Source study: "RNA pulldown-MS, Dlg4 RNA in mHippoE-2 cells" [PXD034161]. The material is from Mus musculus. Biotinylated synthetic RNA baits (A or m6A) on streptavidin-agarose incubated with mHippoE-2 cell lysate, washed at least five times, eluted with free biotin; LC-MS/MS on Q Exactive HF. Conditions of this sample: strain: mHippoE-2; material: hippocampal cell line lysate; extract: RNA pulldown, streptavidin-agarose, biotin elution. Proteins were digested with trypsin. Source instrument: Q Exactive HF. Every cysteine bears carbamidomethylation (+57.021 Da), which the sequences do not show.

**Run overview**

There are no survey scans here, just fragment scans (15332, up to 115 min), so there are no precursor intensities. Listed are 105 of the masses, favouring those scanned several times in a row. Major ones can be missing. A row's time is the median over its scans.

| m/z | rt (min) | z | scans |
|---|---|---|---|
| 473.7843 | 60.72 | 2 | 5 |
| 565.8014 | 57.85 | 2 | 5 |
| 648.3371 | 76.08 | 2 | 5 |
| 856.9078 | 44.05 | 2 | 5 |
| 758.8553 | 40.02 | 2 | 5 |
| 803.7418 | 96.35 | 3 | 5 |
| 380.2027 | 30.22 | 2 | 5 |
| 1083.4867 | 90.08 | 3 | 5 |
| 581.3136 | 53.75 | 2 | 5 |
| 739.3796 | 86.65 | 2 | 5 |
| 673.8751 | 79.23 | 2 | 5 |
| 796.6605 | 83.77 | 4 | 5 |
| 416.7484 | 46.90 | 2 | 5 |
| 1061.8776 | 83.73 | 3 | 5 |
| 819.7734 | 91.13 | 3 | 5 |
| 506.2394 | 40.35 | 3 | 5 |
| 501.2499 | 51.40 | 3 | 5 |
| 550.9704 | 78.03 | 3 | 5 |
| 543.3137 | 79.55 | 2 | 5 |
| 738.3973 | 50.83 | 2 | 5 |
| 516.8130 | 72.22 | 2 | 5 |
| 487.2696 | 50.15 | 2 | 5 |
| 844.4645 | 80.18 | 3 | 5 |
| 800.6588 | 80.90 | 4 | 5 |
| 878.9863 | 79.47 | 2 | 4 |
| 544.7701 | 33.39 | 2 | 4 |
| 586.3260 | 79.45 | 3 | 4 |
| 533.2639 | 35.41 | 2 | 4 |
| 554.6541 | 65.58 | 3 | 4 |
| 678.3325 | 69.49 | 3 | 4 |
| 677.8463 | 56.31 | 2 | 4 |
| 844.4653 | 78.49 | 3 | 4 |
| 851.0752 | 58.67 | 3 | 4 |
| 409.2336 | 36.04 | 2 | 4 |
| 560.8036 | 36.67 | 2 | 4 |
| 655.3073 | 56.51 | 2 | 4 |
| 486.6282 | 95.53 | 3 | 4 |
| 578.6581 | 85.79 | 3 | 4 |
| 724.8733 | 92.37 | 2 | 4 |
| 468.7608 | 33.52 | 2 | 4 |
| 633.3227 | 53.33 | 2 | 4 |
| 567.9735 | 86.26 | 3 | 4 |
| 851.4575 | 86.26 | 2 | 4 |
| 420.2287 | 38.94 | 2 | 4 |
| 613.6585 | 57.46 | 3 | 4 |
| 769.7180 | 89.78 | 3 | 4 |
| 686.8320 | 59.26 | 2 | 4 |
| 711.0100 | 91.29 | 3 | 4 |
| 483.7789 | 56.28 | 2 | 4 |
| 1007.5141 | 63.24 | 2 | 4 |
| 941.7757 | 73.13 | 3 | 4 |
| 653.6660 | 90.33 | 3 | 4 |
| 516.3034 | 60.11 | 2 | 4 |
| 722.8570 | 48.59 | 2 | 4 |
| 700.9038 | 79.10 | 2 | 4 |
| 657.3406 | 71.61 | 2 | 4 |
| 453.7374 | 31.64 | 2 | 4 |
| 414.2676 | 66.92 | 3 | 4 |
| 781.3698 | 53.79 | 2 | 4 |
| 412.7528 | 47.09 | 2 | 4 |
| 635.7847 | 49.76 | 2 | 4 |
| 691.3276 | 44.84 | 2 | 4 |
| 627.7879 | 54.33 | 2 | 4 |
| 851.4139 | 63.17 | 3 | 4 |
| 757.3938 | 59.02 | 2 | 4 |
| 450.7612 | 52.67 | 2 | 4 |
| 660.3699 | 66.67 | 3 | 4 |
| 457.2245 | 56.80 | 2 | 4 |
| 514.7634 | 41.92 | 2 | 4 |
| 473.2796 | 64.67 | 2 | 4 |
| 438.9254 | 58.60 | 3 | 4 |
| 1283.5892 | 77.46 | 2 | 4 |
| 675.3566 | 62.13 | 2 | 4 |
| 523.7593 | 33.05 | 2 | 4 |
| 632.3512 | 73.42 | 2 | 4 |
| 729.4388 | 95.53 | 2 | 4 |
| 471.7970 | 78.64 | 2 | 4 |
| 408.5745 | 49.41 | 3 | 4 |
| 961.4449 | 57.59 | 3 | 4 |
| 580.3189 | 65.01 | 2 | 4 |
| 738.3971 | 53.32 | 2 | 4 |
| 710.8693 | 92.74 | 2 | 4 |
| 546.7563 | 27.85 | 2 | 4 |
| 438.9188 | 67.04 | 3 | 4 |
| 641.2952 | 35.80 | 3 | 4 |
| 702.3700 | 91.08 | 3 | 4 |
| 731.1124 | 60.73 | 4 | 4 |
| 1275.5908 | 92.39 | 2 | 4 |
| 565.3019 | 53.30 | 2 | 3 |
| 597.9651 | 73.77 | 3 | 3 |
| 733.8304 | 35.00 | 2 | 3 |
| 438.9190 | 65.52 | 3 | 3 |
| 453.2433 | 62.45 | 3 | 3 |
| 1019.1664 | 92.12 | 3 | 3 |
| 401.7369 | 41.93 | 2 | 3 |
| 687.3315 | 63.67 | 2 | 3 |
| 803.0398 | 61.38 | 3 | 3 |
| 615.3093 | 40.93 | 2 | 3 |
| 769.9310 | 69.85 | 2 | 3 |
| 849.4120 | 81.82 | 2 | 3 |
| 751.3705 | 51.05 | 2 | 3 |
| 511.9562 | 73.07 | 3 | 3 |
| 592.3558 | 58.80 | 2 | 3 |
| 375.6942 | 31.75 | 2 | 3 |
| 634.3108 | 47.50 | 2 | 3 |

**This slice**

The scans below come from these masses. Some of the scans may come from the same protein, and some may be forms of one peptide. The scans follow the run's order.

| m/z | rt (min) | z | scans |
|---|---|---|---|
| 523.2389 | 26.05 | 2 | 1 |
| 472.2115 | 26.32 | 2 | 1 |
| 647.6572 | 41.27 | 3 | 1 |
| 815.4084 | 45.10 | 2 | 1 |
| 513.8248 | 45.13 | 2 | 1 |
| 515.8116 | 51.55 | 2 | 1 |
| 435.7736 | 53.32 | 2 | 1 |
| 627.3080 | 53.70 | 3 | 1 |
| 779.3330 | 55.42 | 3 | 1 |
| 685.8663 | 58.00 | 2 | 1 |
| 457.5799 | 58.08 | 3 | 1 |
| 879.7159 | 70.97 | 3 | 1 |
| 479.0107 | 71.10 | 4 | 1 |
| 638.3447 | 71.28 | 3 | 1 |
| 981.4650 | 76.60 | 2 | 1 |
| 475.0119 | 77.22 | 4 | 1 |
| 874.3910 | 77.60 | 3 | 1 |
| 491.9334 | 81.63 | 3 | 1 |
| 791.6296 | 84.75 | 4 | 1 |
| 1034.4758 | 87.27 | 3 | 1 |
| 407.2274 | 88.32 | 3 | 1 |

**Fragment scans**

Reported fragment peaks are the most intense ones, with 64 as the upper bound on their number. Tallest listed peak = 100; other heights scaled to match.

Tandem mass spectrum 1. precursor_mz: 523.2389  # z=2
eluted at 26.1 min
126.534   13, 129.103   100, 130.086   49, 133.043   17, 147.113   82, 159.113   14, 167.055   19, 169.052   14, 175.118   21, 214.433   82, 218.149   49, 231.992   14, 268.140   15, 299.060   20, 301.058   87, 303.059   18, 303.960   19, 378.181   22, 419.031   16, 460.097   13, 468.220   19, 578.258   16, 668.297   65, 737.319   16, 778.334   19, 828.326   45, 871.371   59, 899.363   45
Likeliest peptide: (pyro)-QRAEAECAK
Assignment confidence: 0.99
Lower-ranked matches: none in contention
Source protein: Rac GTPase-activating protein 1 (Racgap1, Q9WVM1)
Annotation:
* 129.103 = y1-H2O
* 147.113 = y1
* 668.297 = b6
* 871.371 = a8
* 130.086 = y1-NH3
* 218.149 = y2
* 828.326 = b7
* 899.363 = b8
* 378.181 = y3
* 778.334 = y7
* 468.220 = b4
* 133.043 = imm. C(cam)
* 578.258 = y5
* 268.140 = b2

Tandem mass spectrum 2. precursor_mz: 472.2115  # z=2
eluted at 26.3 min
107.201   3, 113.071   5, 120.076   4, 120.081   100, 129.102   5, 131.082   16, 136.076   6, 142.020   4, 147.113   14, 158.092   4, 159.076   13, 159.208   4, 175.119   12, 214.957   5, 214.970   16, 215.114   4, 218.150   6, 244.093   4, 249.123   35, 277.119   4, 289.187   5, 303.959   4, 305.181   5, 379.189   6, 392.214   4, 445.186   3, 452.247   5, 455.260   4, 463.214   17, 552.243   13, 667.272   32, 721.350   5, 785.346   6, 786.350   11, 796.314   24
Likeliest peptide: GTGM(ox)EYAAK
Assignment confidence: 0.99
Lower-ranked matches: none in contention
Source protein: Death-associated protein kinase 3 (Dapk3, O54784)
Annotation:
* 131.082 = a2
* 147.113 = y1
* 159.076 = b2
* 136.076 = imm. Y
* 785.346 = y7
* 218.150 = y2
* 129.102 = y1-H2O
* 452.247 = y4
* 289.187 = y3
* 721.350 = y7-CH4SO
Probably mixed in: FEDCSSAK (2+, m/z 472.19): b2 277.119, y3 305.181, y4 392.214, y5 552.243, y6 667.272, y7 796.314

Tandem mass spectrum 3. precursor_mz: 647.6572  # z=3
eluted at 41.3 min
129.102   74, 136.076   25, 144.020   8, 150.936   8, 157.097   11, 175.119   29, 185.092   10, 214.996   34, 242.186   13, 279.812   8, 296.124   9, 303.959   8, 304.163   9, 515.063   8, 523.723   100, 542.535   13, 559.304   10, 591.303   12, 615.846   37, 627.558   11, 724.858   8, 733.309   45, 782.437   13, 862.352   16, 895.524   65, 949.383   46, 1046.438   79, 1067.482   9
Likeliest peptide: KKPEIEGLPSEGDQEER
Assignment confidence: 0.99
Lower-ranked matches: none in contention
Source protein: Nuclear valosin-containing protein-like (Nvl, Q9DBY8)
Annotation:
* 523.723 = y9 2+
* 1046.438 = y9
* 129.102 = b2 2+
* 895.524 = b8
* 949.383 = y8
* 733.309 = y6
* 175.119 = y1
* 862.352 = y7
* 782.437 = b7
* 157.097 = internal PS-CO
* 185.092 = internal PS
* 304.163 = y2

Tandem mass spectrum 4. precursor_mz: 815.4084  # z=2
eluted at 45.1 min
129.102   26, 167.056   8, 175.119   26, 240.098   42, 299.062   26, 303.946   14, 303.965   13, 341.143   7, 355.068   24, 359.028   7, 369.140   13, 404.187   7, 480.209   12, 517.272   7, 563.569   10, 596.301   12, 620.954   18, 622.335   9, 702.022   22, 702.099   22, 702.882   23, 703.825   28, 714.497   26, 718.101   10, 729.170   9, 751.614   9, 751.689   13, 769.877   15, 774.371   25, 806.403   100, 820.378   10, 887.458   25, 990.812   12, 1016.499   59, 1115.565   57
Likeliest peptide: LQEKEDLQELNDR
Assignment confidence: 0.75
Lower-ranked matches: none in contention
Source protein: Prelamin-A/C (Lmna, P48678), if the peptide is right
Annotation:
* 806.403 = p-H2O 2+
* 175.119 = y1
* 774.371 = y6
* 887.458 = y7
* 517.272 = y4
* 404.187 = y3

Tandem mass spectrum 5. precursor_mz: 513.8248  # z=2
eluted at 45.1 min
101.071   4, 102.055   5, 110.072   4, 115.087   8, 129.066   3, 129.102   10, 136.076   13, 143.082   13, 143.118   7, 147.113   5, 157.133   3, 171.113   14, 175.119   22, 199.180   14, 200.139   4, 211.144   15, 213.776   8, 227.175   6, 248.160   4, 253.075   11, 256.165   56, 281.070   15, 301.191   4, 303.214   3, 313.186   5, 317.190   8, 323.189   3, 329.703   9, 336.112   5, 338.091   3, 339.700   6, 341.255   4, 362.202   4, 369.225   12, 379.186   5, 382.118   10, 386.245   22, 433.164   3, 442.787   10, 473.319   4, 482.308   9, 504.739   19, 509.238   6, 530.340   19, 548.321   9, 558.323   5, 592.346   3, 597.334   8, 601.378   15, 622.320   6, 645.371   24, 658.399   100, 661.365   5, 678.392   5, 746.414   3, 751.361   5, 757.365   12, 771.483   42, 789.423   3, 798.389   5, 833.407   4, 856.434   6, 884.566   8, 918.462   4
Likeliest peptide: AALLGAGGLKR
Assignment confidence: 0.99
Lower-ranked matches: none in contention
Source protein: Death-associated protein kinase 3 (Dapk3, O54784)
Annotation:
* 658.399 = y7
* 256.165 = b3
* 771.483 = y8
* 386.245 = y8 2+
* 175.119 = y1
* 530.340 = y5
* 601.378 = y6
* 171.113 = internal LG
* 199.180 = internal LL-CO
* 143.082 = b2
* 442.787 = y9 2+
* 329.703 = y7 2+
* 884.566 = y9
* 115.087 = a2
* 143.118 = internal LG-CO
* 227.175 = internal LL
* 101.071 = internal GA-CO
* 301.191 = y6 2+
* 473.319 = y4
* 129.066 = internal GA
* 303.214 = y2

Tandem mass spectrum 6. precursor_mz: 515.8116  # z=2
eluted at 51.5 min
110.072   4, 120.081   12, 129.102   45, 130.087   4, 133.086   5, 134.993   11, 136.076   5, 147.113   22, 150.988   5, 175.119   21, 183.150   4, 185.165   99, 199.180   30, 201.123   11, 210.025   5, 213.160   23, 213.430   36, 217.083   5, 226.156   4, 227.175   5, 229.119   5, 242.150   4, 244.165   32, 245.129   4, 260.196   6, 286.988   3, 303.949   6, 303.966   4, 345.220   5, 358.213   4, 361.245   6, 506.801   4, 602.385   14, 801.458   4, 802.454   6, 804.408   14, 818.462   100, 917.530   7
Likeliest peptide: LVSEIQTLK
Assignment confidence: 0.99
Lower-ranked matches: none in contention
Source protein: Tax1-binding protein 1 homolog (Tax1bp1, Q3UKC1)
Annotation:
* 818.462 = y7
* 185.165 = a2
* 129.102 = y1-H2O
* 213.160 = b2
* 147.113 = y1
* 602.385 = y5
* 917.530 = y8
* 260.196 = y2
* 361.245 = y3
* 217.083 = internal SE
* 242.150 = internal IQ
* 506.801 = p-H2O 2+
* 130.087 = y1-NH3

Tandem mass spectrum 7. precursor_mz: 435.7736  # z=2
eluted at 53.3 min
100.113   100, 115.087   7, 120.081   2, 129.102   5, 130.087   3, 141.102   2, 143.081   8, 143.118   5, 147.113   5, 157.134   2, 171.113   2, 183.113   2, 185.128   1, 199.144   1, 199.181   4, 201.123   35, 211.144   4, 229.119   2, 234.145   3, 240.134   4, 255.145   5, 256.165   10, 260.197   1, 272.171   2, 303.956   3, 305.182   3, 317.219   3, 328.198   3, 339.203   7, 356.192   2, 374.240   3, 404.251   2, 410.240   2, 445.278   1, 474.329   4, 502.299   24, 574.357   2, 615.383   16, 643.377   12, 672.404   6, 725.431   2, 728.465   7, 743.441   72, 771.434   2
Relative to scan 5, this peptide measures about 156.10 Da lighter. Shared peaks include that scan's b2 and b3. Shifted by that mass: scan 5's y2 to 147.113 (y1 here), y4 to 317.219 (y3 here), y5 to 374.240 (y4 here), y6 to 445.278 (y5 here), y7 to 502.299 (y6 here).
Likeliest peptide: AALLGAGGLK
Assignment confidence: 0.99
Lower-ranked matches: none in contention
Source protein: Death-associated protein kinase 3 (Dapk3, O54784)
Annotation:
* 502.299 = y6
* 615.383 = y7
* 256.165 = b3
* 143.081 = b2
* 728.465 = y8
* 115.087 = a2
* 147.113 = y1
* 129.102 = y1-H2O
* 130.087 = y1-NH3
* 317.219 = y3
* 374.240 = y4
* 260.197 = y2
* 445.278 = y5

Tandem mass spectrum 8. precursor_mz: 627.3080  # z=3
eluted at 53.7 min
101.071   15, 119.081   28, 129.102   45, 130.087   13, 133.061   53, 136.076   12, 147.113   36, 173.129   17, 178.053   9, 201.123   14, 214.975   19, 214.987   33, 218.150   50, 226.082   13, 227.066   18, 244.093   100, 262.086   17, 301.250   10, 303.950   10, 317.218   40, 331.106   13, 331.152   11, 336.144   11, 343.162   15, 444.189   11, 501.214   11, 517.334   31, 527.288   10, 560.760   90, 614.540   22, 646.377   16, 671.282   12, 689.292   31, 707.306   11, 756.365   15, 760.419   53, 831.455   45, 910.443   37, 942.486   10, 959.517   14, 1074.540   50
Likeliest peptide: TCSIGSTVDQANESIVAK
Assignment confidence: 0.99
Lower-ranked matches: none in contention
Source protein: Rac GTPase-activating protein 1 (Racgap1, Q9WVM1)
Annotation:
* 244.093 = internal DQ
* 760.419 = y7
* 1074.540 = y10
* 218.150 = y2
* 831.455 = y8
* 129.102 = y1-H2O
* 317.218 = y3
* 147.113 = y1
* 689.292 = b7-H2O
* 517.334 = y5
* 262.086 = b2
* 646.377 = y6
* 101.071 = imm. Q
* 343.162 = internal VDQ
* 201.123 = y2-NH3
* 959.517 = y9
* 331.106 = b3-H2O
* 130.087 = y1-NH3
* 501.214 = b5-H2O
* 444.189 = b4-H2O
* 707.306 = b7
* 942.486 = y9-NH3

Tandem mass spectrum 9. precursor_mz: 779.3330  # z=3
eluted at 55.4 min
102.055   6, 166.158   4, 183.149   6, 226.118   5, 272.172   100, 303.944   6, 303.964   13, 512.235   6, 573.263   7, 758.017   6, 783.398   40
Likeliest peptide: GSVSDCSDGTSELEEPLGEDPR
Assignment confidence: 0.60
Lower-ranked matches: none in contention
Source protein: ETS domain-containing transcription factor ERF (Erf, P70459), if the peptide is right
Annotation:
* 272.172 = y2
* 783.398 = y7
* 573.263 = y5
* 102.055 = imm. E
* 512.235 = y9-H2O 2+
* 226.118 = b3-H2O

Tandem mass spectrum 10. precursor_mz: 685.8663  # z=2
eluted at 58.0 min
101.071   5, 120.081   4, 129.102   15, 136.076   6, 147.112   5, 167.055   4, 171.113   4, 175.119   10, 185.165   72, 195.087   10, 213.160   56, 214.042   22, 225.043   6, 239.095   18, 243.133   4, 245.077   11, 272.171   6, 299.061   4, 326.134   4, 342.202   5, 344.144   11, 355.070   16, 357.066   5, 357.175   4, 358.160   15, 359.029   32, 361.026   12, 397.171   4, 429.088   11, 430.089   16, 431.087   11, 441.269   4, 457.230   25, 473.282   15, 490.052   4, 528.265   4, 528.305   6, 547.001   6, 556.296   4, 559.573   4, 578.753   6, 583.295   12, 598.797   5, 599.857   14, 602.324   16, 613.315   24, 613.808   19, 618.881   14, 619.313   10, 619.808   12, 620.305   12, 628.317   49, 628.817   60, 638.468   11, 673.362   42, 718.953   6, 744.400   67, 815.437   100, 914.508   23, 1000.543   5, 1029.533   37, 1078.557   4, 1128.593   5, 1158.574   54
Likeliest peptide: VLEDVAAAEQGLR
Assignment confidence: 0.99
Lower-ranked matches: none in contention
Source protein: Death-associated protein kinase 3 (Dapk3, O54784)
Annotation:
* 815.437 = y8
* 185.165 = a2
* 744.400 = y7
* 213.160 = b2
* 1158.574 = y11
* 673.362 = y6
* 1029.533 = y10
* 457.230 = b4
* 914.508 = y9
* 602.324 = y5
* 358.160 = internal LED
* 473.282 = y4
* 245.077 = internal ED
* 344.144 = internal EDV
* 175.119 = y1
* 528.305 = a5
* 101.071 = imm. Q
* 342.202 = b3
* 171.113 = internal VA
* 556.296 = b5
* 357.175 = internal DVAA
* 326.134 = internal EDV-H2O
* 243.133 = internal LE

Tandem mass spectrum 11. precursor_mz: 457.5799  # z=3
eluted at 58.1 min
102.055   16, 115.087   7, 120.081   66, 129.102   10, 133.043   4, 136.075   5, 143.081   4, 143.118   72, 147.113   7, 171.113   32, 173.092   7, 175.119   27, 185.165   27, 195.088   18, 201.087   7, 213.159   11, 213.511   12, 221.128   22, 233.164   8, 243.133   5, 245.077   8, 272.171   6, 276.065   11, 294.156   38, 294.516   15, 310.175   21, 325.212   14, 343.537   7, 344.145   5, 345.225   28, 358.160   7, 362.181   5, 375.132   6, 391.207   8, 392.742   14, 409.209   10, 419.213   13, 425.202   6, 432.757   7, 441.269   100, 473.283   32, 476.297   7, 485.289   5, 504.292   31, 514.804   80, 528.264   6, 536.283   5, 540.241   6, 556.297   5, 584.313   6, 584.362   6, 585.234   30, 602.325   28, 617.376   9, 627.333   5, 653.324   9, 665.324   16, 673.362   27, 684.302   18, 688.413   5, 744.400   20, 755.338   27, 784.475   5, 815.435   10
Same neutral mass as scan 10, in a different charge state and at about the same time. Shared peaks include that scan's b2, b5, y1, y4, y5, y6, y7 and y8.
Likeliest peptide: VLEDVAAAEQGLR
Assignment confidence: 0.99
Lower-ranked matches: none in contention
Source protein: Death-associated protein kinase 3 (Dapk3, O54784)
Annotation:
* 473.283 = y4
* 345.225 = y3
* 602.325 = y5
* 185.165 = a2
* 175.119 = y1
* 673.362 = y6
* 744.400 = y7
* 102.055 = imm. E
* 213.159 = b2
* 815.435 = y8
* 358.160 = internal LED
* 584.313 = y5-H2O
* 556.297 = b5
* 627.333 = b6
* 344.145 = internal EDV
Probably mixed in: GHVPLIAVCDYK (3+, m/z 457.91): y1 147.113, b2 195.088, b3 294.156, y2 310.175, b4 391.207, y3 425.202, b5 504.292, y4 585.234, b6 617.376, y5 684.302, b7 688.413, y6 755.338

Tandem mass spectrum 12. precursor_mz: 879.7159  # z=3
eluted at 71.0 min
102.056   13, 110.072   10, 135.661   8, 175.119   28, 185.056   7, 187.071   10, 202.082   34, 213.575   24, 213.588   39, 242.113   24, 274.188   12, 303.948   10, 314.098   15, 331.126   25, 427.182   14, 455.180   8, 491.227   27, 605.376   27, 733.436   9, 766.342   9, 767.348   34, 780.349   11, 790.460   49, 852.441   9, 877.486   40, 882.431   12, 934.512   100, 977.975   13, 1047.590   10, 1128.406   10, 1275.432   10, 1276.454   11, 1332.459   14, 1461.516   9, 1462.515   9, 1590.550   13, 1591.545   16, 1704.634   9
Likeliest peptide: (pyro)-QEDVEDHYEM(ox)GEELGSGQFAIVR
Assignment confidence: 0.99
Lower-ranked matches: none in contention
Source protein: Death-associated protein kinase 3 (Dapk3, O54784)
Annotation:
* 934.512 = y9
* 790.460 = y7
* 877.486 = y8
* 202.082 = internal GSG
* 175.119 = y1
* 605.376 = y5
* 1591.545 = b13 13C
* 427.182 = a4
* 1332.459 = b11
* 102.056 = imm. E
* 1590.550 = b13
* 274.188 = y2
* 110.072 = imm. H
* 187.071 = internal GE
* 1128.406 = b9
* 1047.590 = y10
* 1275.432 = b10
* 1462.515 = b12 13C
* 1461.516 = b12
* 733.436 = y6
* 455.180 = b4

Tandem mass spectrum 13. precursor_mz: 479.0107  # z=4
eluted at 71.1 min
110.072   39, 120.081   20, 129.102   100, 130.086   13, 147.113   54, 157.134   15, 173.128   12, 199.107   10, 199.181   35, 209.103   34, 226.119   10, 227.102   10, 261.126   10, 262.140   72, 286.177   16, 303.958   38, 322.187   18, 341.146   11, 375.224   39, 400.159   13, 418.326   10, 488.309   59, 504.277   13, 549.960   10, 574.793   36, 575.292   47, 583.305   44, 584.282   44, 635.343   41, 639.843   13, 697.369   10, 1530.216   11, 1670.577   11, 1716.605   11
Likeliest peptide: IAHFDLKPENIM(ox)LLDK
Assignment confidence: 0.99
Lower-ranked matches: none in contention
Source protein: Death-associated protein kinase 3 (Dapk3, O54784) (or a close relative)
Annotation:
* 129.102 = y1-H2O
* 262.140 = y2
* 488.309 = y4
* 147.113 = y1
* 575.292 = b10-NH3 2+ 13C
* 583.305 = b10 2+
* 584.282 = b5
* 635.343 = y5
* 110.072 = imm. H
* 375.224 = y3
* 574.793 = b10-NH3 2+
* 209.103 = internal AH
* 120.081 = imm. F
* 322.187 = b3
* 157.134 = a2
* 130.086 = y1-NH3
* 400.159 = internal HFD
* 639.843 = b11 2+
* 341.146 = internal PEN
* 261.126 = internal IM(ox)
* 697.369 = b6
* 199.107 = internal PE-CO
* 227.102 = internal PE

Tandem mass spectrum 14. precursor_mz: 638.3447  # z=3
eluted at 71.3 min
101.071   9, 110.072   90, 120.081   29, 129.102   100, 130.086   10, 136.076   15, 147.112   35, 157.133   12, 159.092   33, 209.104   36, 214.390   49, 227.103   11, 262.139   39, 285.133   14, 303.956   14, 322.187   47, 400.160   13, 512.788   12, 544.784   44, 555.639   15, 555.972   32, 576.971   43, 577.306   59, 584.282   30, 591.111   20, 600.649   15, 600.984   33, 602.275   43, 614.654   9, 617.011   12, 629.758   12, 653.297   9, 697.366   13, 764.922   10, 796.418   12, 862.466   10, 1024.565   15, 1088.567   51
Same neutral mass as scan 13, in a different charge state and at about the same time. The peaks in common include scan 13's b3, b5, b6, y1 and y2.
Likeliest peptide: IAHFDLKPENIM(ox)LLDK
Assignment confidence: 0.90
Lower-ranked matches: none in contention
Source protein: Death-associated protein kinase 3 (Dapk3, O54784) (or a close relative)
Annotation:
* 129.102 = y1-H2O
* 110.072 = imm. H
* 577.306 = y14 3+ 13C
* 1088.567 = y9
* 322.187 = b3
* 544.784 = y9 2+
* 576.971 = y14 3+
* 262.139 = y2
* 147.112 = y1
* 584.282 = b5
* 120.081 = imm. F
* 600.649 = y15 3+
* 1024.565 = y9-CH4SO
* 400.160 = internal HFD
* 697.366 = b6
* 512.788 = y9-CH4SO 2+
* 157.133 = a2
* 617.011 = p-CH4SO 3+
* 796.418 = y13 2+
* 130.086 = y1-NH3
* 862.466 = y7

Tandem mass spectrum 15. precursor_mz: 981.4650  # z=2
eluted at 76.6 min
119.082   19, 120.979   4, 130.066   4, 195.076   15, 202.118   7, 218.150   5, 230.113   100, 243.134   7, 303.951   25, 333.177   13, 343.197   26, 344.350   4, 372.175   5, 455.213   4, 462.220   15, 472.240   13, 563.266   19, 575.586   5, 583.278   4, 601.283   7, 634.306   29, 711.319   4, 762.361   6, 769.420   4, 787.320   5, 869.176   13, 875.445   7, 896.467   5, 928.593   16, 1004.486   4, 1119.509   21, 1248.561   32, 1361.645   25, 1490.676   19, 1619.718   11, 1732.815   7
Likeliest peptide: TQLEELEDELQATEDAK
Assignment confidence: 0.99
Lower-ranked matches: none in contention
Source protein: Myosin-9 (Myh9, Q8VDD5) (or a close relative)
Annotation:
* 230.113 = b2
* 1248.561 = y11
* 634.306 = y6
* 343.197 = b3
* 1361.645 = y12
* 1119.509 = y10
* 1490.676 = y13
* 563.266 = y5
* 462.220 = y4
* 472.240 = b4
* 333.177 = y3
* 1619.718 = y14
* 601.283 = b5
* 243.134 = internal LE
* 875.445 = y8
* 1732.815 = y15
* 202.118 = a2
* 762.361 = y7
* 372.175 = internal LEE
* 218.150 = y2
* 583.278 = b5-H2O
* 455.213 = b4-NH3
* 1004.486 = y9

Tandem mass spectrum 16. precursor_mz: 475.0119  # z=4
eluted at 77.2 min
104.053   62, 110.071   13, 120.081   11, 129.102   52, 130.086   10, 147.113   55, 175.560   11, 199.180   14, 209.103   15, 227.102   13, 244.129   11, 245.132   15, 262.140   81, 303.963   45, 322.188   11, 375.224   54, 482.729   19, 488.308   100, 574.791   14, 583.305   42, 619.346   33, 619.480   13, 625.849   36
Relative to scan 14, this peptide measures about 15.99 Da lighter. Shared peaks include that scan's b3, y1 and y2.
Likeliest peptide: IAHFDLKPENIMLLDK
Assignment confidence: 0.90
Lower-ranked matches: none in contention
Source protein: Death-associated protein kinase 3 (Dapk3, O54784) (or a close relative)
Annotation:
* 488.308 = y4
* 262.140 = y2
* 104.053 = imm. M
* 147.113 = y1
* 375.224 = y3
* 129.102 = y1-H2O
* 583.305 = b10 2+
* 619.346 = y5
* 209.103 = internal AH
* 245.132 = internal IM
* 574.791 = b10-NH3 2+
* 227.102 = internal PE
* 110.071 = imm. H
* 244.129 = y2-H2O
* 322.188 = b3
* 120.081 = imm. F
* 130.086 = y1-NH3

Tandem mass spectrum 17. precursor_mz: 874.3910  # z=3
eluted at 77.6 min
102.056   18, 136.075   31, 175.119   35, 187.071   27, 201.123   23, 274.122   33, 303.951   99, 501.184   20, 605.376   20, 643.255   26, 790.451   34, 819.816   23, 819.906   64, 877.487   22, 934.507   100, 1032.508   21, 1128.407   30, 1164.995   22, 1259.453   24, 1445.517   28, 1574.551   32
Relative to scan 12, the neutral mass is about 15.97 Da lighter. Recurring here: scan 12's b9, y1, y5, y7, y8 and y9. Shifted by that mass: that scan's b10 to 1259.453, b12 to 1445.517, b13 to 1574.551.
Likeliest peptide: (pyro)-QEDVEDHYEMGEELGSGQFAIVR
Assignment confidence: 0.90
Lower-ranked matches: none in contention
Source protein: Death-associated protein kinase 3 (Dapk3, O54784)
Annotation:
* 934.507 = y9
* 175.119 = y1
* 790.451 = y7
* 1574.551 = b13
* 136.075 = imm. Y
* 1128.407 = b9
* 1445.517 = b12
* 187.071 = internal GE
* 1259.453 = b10
* 877.487 = y8
* 605.376 = y5
* 102.056 = imm. E

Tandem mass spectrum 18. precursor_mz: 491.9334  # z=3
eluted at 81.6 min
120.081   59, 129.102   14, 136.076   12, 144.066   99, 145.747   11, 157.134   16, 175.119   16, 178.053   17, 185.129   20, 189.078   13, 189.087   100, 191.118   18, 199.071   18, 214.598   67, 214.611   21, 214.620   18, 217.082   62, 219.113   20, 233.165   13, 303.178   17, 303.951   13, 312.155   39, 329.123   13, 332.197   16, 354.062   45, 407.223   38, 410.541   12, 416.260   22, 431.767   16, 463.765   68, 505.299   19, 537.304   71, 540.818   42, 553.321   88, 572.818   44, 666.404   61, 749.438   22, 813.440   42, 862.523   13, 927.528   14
Likeliest peptide: DTLAFLM(ox)IHLQR
Assignment confidence: 0.99
Lower-ranked matches: none in contention
Source protein: Rac GTPase-activating protein 1 (Racgap1, Q9WVM1)
Annotation:
* 189.087 = a2
* 553.321 = y4
* 537.304 = y8 2+
* 463.765 = y7 2+
* 217.082 = b2
* 666.404 = y5
* 120.081 = imm. F
* 572.818 = y9 2+
* 813.440 = y6
* 540.818 = y9-CH4SO 2+
* 312.155 = b3-H2O
* 407.223 = y6 2+
* 416.260 = y3
* 749.438 = y6-CH4SO
* 185.129 = internal LA
* 219.113 = internal AF
* 505.299 = y8-CH4SO 2+
* 191.118 = internal AF-CO
* 199.071 = b2-H2O
* 303.178 = y2
* 175.119 = y1
* 332.197 = internal LAF
* 157.134 = internal LA-CO
* 431.767 = y7-CH4SO 2+
* 862.523 = y7-CH4SO

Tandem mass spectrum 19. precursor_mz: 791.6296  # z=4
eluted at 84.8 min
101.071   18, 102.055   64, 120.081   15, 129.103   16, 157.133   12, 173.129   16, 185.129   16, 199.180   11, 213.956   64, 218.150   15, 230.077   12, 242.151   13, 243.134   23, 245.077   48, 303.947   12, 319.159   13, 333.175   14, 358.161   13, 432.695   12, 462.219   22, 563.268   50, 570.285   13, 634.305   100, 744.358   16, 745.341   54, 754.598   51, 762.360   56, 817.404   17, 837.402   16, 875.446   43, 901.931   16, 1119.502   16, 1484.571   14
Compared with scan 15, this peptide measures about 1201.57 Da heavier. Shared peaks include scan 15's y2, y3, y4, y5, y6, y7, y8 and y10.
Likeliest peptide: ALEQQVEEM(ox)KTQLEELEDELQATEDAK
Assignment confidence: 0.90
Lower-ranked matches: none in contention
Source protein: Myosin-9 (Myh9, Q8VDD5)
Annotation:
* 634.305 = y6
* 102.055 = imm. E
* 762.360 = y7
* 745.341 = y7-NH3
* 563.268 = y5
* 245.077 = internal ED
* 875.446 = y8
* 243.134 = internal LE
* 462.219 = y4
* 101.071 = imm. Q
* 129.103 = y1-H2O
* 1119.502 = y10
* 185.129 = b2
* 744.358 = y7-H2O
* 901.931 = b15 2+
* 837.402 = b14 2+
* 218.150 = y2
* 333.175 = y3
* 570.285 = b5
* 242.151 = internal QL
* 358.161 = internal VEE
* 157.133 = a2

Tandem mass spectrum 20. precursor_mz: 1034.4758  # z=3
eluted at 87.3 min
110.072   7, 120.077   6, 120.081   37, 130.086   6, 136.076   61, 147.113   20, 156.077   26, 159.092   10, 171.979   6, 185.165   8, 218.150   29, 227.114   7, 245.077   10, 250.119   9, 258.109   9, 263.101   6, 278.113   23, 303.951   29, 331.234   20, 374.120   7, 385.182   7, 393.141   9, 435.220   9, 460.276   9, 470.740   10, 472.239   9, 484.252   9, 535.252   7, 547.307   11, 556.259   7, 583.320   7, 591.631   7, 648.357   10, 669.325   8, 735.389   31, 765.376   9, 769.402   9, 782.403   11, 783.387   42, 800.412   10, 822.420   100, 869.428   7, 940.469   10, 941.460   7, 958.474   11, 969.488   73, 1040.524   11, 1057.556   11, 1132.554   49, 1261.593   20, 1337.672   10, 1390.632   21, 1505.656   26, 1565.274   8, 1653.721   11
Likeliest peptide: QETLTNISAVNYDFDEEYFSSTSELAK
Assignment confidence: 0.99
Lower-ranked matches: none in contention
Source protein: Death-associated protein kinase 3 (Dapk3, O54784)
Annotation:
* 822.420 = y8
* 969.488 = y9
* 136.076 = imm. Y
* 1132.554 = y10
* 783.387 = b7-NH3
* 120.081 = imm. F
* 735.389 = y7
* 218.150 = y2
* 1505.656 = y13
* 278.113 = internal NY
* 1390.632 = y12
* 147.113 = y1
* 1261.593 = y11
* 331.234 = y3
* 547.307 = y5
* 782.403 = b7-H2O
* 1040.524 = b10-NH3
* 1057.556 = b10
* 940.469 = b9-H2O
* 245.077 = internal DE
* 800.412 = b7
* 648.357 = y6
* 250.119 = internal NY-CO
* 393.141 = internal NYD
* 258.109 = b2
* 460.276 = y4
* 472.239 = b4
* 669.325 = b6-H2O
* 869.428 = b8-H2O
* 556.259 = b5-NH3
* 374.120 = internal DEE
* 941.460 = b9-NH3
* 263.101 = internal DF
* 130.086 = y1-NH3

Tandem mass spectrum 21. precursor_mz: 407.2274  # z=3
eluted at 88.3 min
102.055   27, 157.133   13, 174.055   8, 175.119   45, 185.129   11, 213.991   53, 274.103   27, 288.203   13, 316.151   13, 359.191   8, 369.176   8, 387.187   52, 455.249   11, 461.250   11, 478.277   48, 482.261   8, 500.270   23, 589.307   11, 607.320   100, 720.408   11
Likeliest peptide: EKEILFTPSR
Assignment confidence: 0.90
Lower-ranked matches: none in contention
Source protein: Coiled-coil and C2 domain-containing protein 2A (Cc2d2a, Q8CFW7)
Annotation:
* 607.320 = y5
* 387.187 = b3
* 175.119 = y1
* 102.055 = a1
* 500.270 = b4
* 720.408 = y6
* 589.307 = y5-H2O
* 369.176 = b3-H2O
* 482.261 = b4-H2O
* 359.191 = a3

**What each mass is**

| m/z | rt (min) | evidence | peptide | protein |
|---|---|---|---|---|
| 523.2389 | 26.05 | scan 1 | (pyro)-QRAEAECAK | Racgap1 |
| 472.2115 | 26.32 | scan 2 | GTGM(ox)EYAAK | Dapk3 |
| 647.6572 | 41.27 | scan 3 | KKPEIEGLPSEGDQEER | Nvl |
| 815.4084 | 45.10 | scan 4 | LQEKEDLQELNDR (uncertain) | Lmna, if the peptide is right |
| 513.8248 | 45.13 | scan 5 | AALLGAGGLKR | Dapk3 |
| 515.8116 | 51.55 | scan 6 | LVSEIQTLK | Tax1bp1 |
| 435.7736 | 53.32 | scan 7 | AALLGAGGLK | Dapk3 |
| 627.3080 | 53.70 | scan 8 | TCSIGSTVDQANESIVAK | Racgap1 |
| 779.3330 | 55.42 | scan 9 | GSVSDCSDGTSELEEPLGEDPR (uncertain) | Erf, if the peptide is right |
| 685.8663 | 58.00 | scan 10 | VLEDVAAAEQGLR | Dapk3 |
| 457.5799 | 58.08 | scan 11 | VLEDVAAAEQGLR | Dapk3 |
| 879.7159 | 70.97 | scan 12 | (pyro)-QEDVEDHYEM(ox)GEELGSGQFAIVR | Dapk3 |
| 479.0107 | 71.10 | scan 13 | IAHFDLKPENIM(ox)LLDK | Dapk3 (or a close relative) |
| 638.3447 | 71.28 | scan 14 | IAHFDLKPENIM(ox)LLDK | Dapk3 (or a close relative) |
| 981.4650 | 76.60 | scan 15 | TQLEELEDELQATEDAK | Myh9 (or a close relative) |
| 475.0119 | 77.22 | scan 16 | IAHFDLKPENIMLLDK | Dapk3 (or a close relative) |
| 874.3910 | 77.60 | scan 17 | (pyro)-QEDVEDHYEMGEELGSGQFAIVR | Dapk3 |
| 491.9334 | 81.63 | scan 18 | DTLAFLM(ox)IHLQR | Racgap1 |
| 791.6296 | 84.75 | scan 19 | ALEQQVEEM(ox)KTQLEELEDELQATEDAK | Myh9 |
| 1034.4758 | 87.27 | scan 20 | QETLTNISAVNYDFDEEYFSSTSELAK | Dapk3 |
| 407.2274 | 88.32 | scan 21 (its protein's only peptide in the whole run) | EKEILFTPSR | Cc2d2a (rests on one peptide) |

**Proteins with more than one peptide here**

- Scans 1, 8 and 18: 3 peptides of Rac GTPase-activating protein 1 (Racgap1, Q9WVM1). These scans cover residues 88-96, 202-219 and 472-483 of its 628 residues.
- Scans 2, 5, 7, 10, 11, 12, 13, 14, 16, 17 and 20: 7 peptides of Death-associated protein kinase 3 (Dapk3, O54784). These scans cover residues 6-28, 34-42, 135-150, 223-249, 323-335 and 396-406 of its 448 residues. 1 of the peptides could also come from a close relative.
- Scans 15 and 19: 2 peptides of Myosin-9 (Myh9, Q8VDD5). These scans cover residues 1529-1555 of its 1960 residues. 1 of the peptides could also come from a close relative.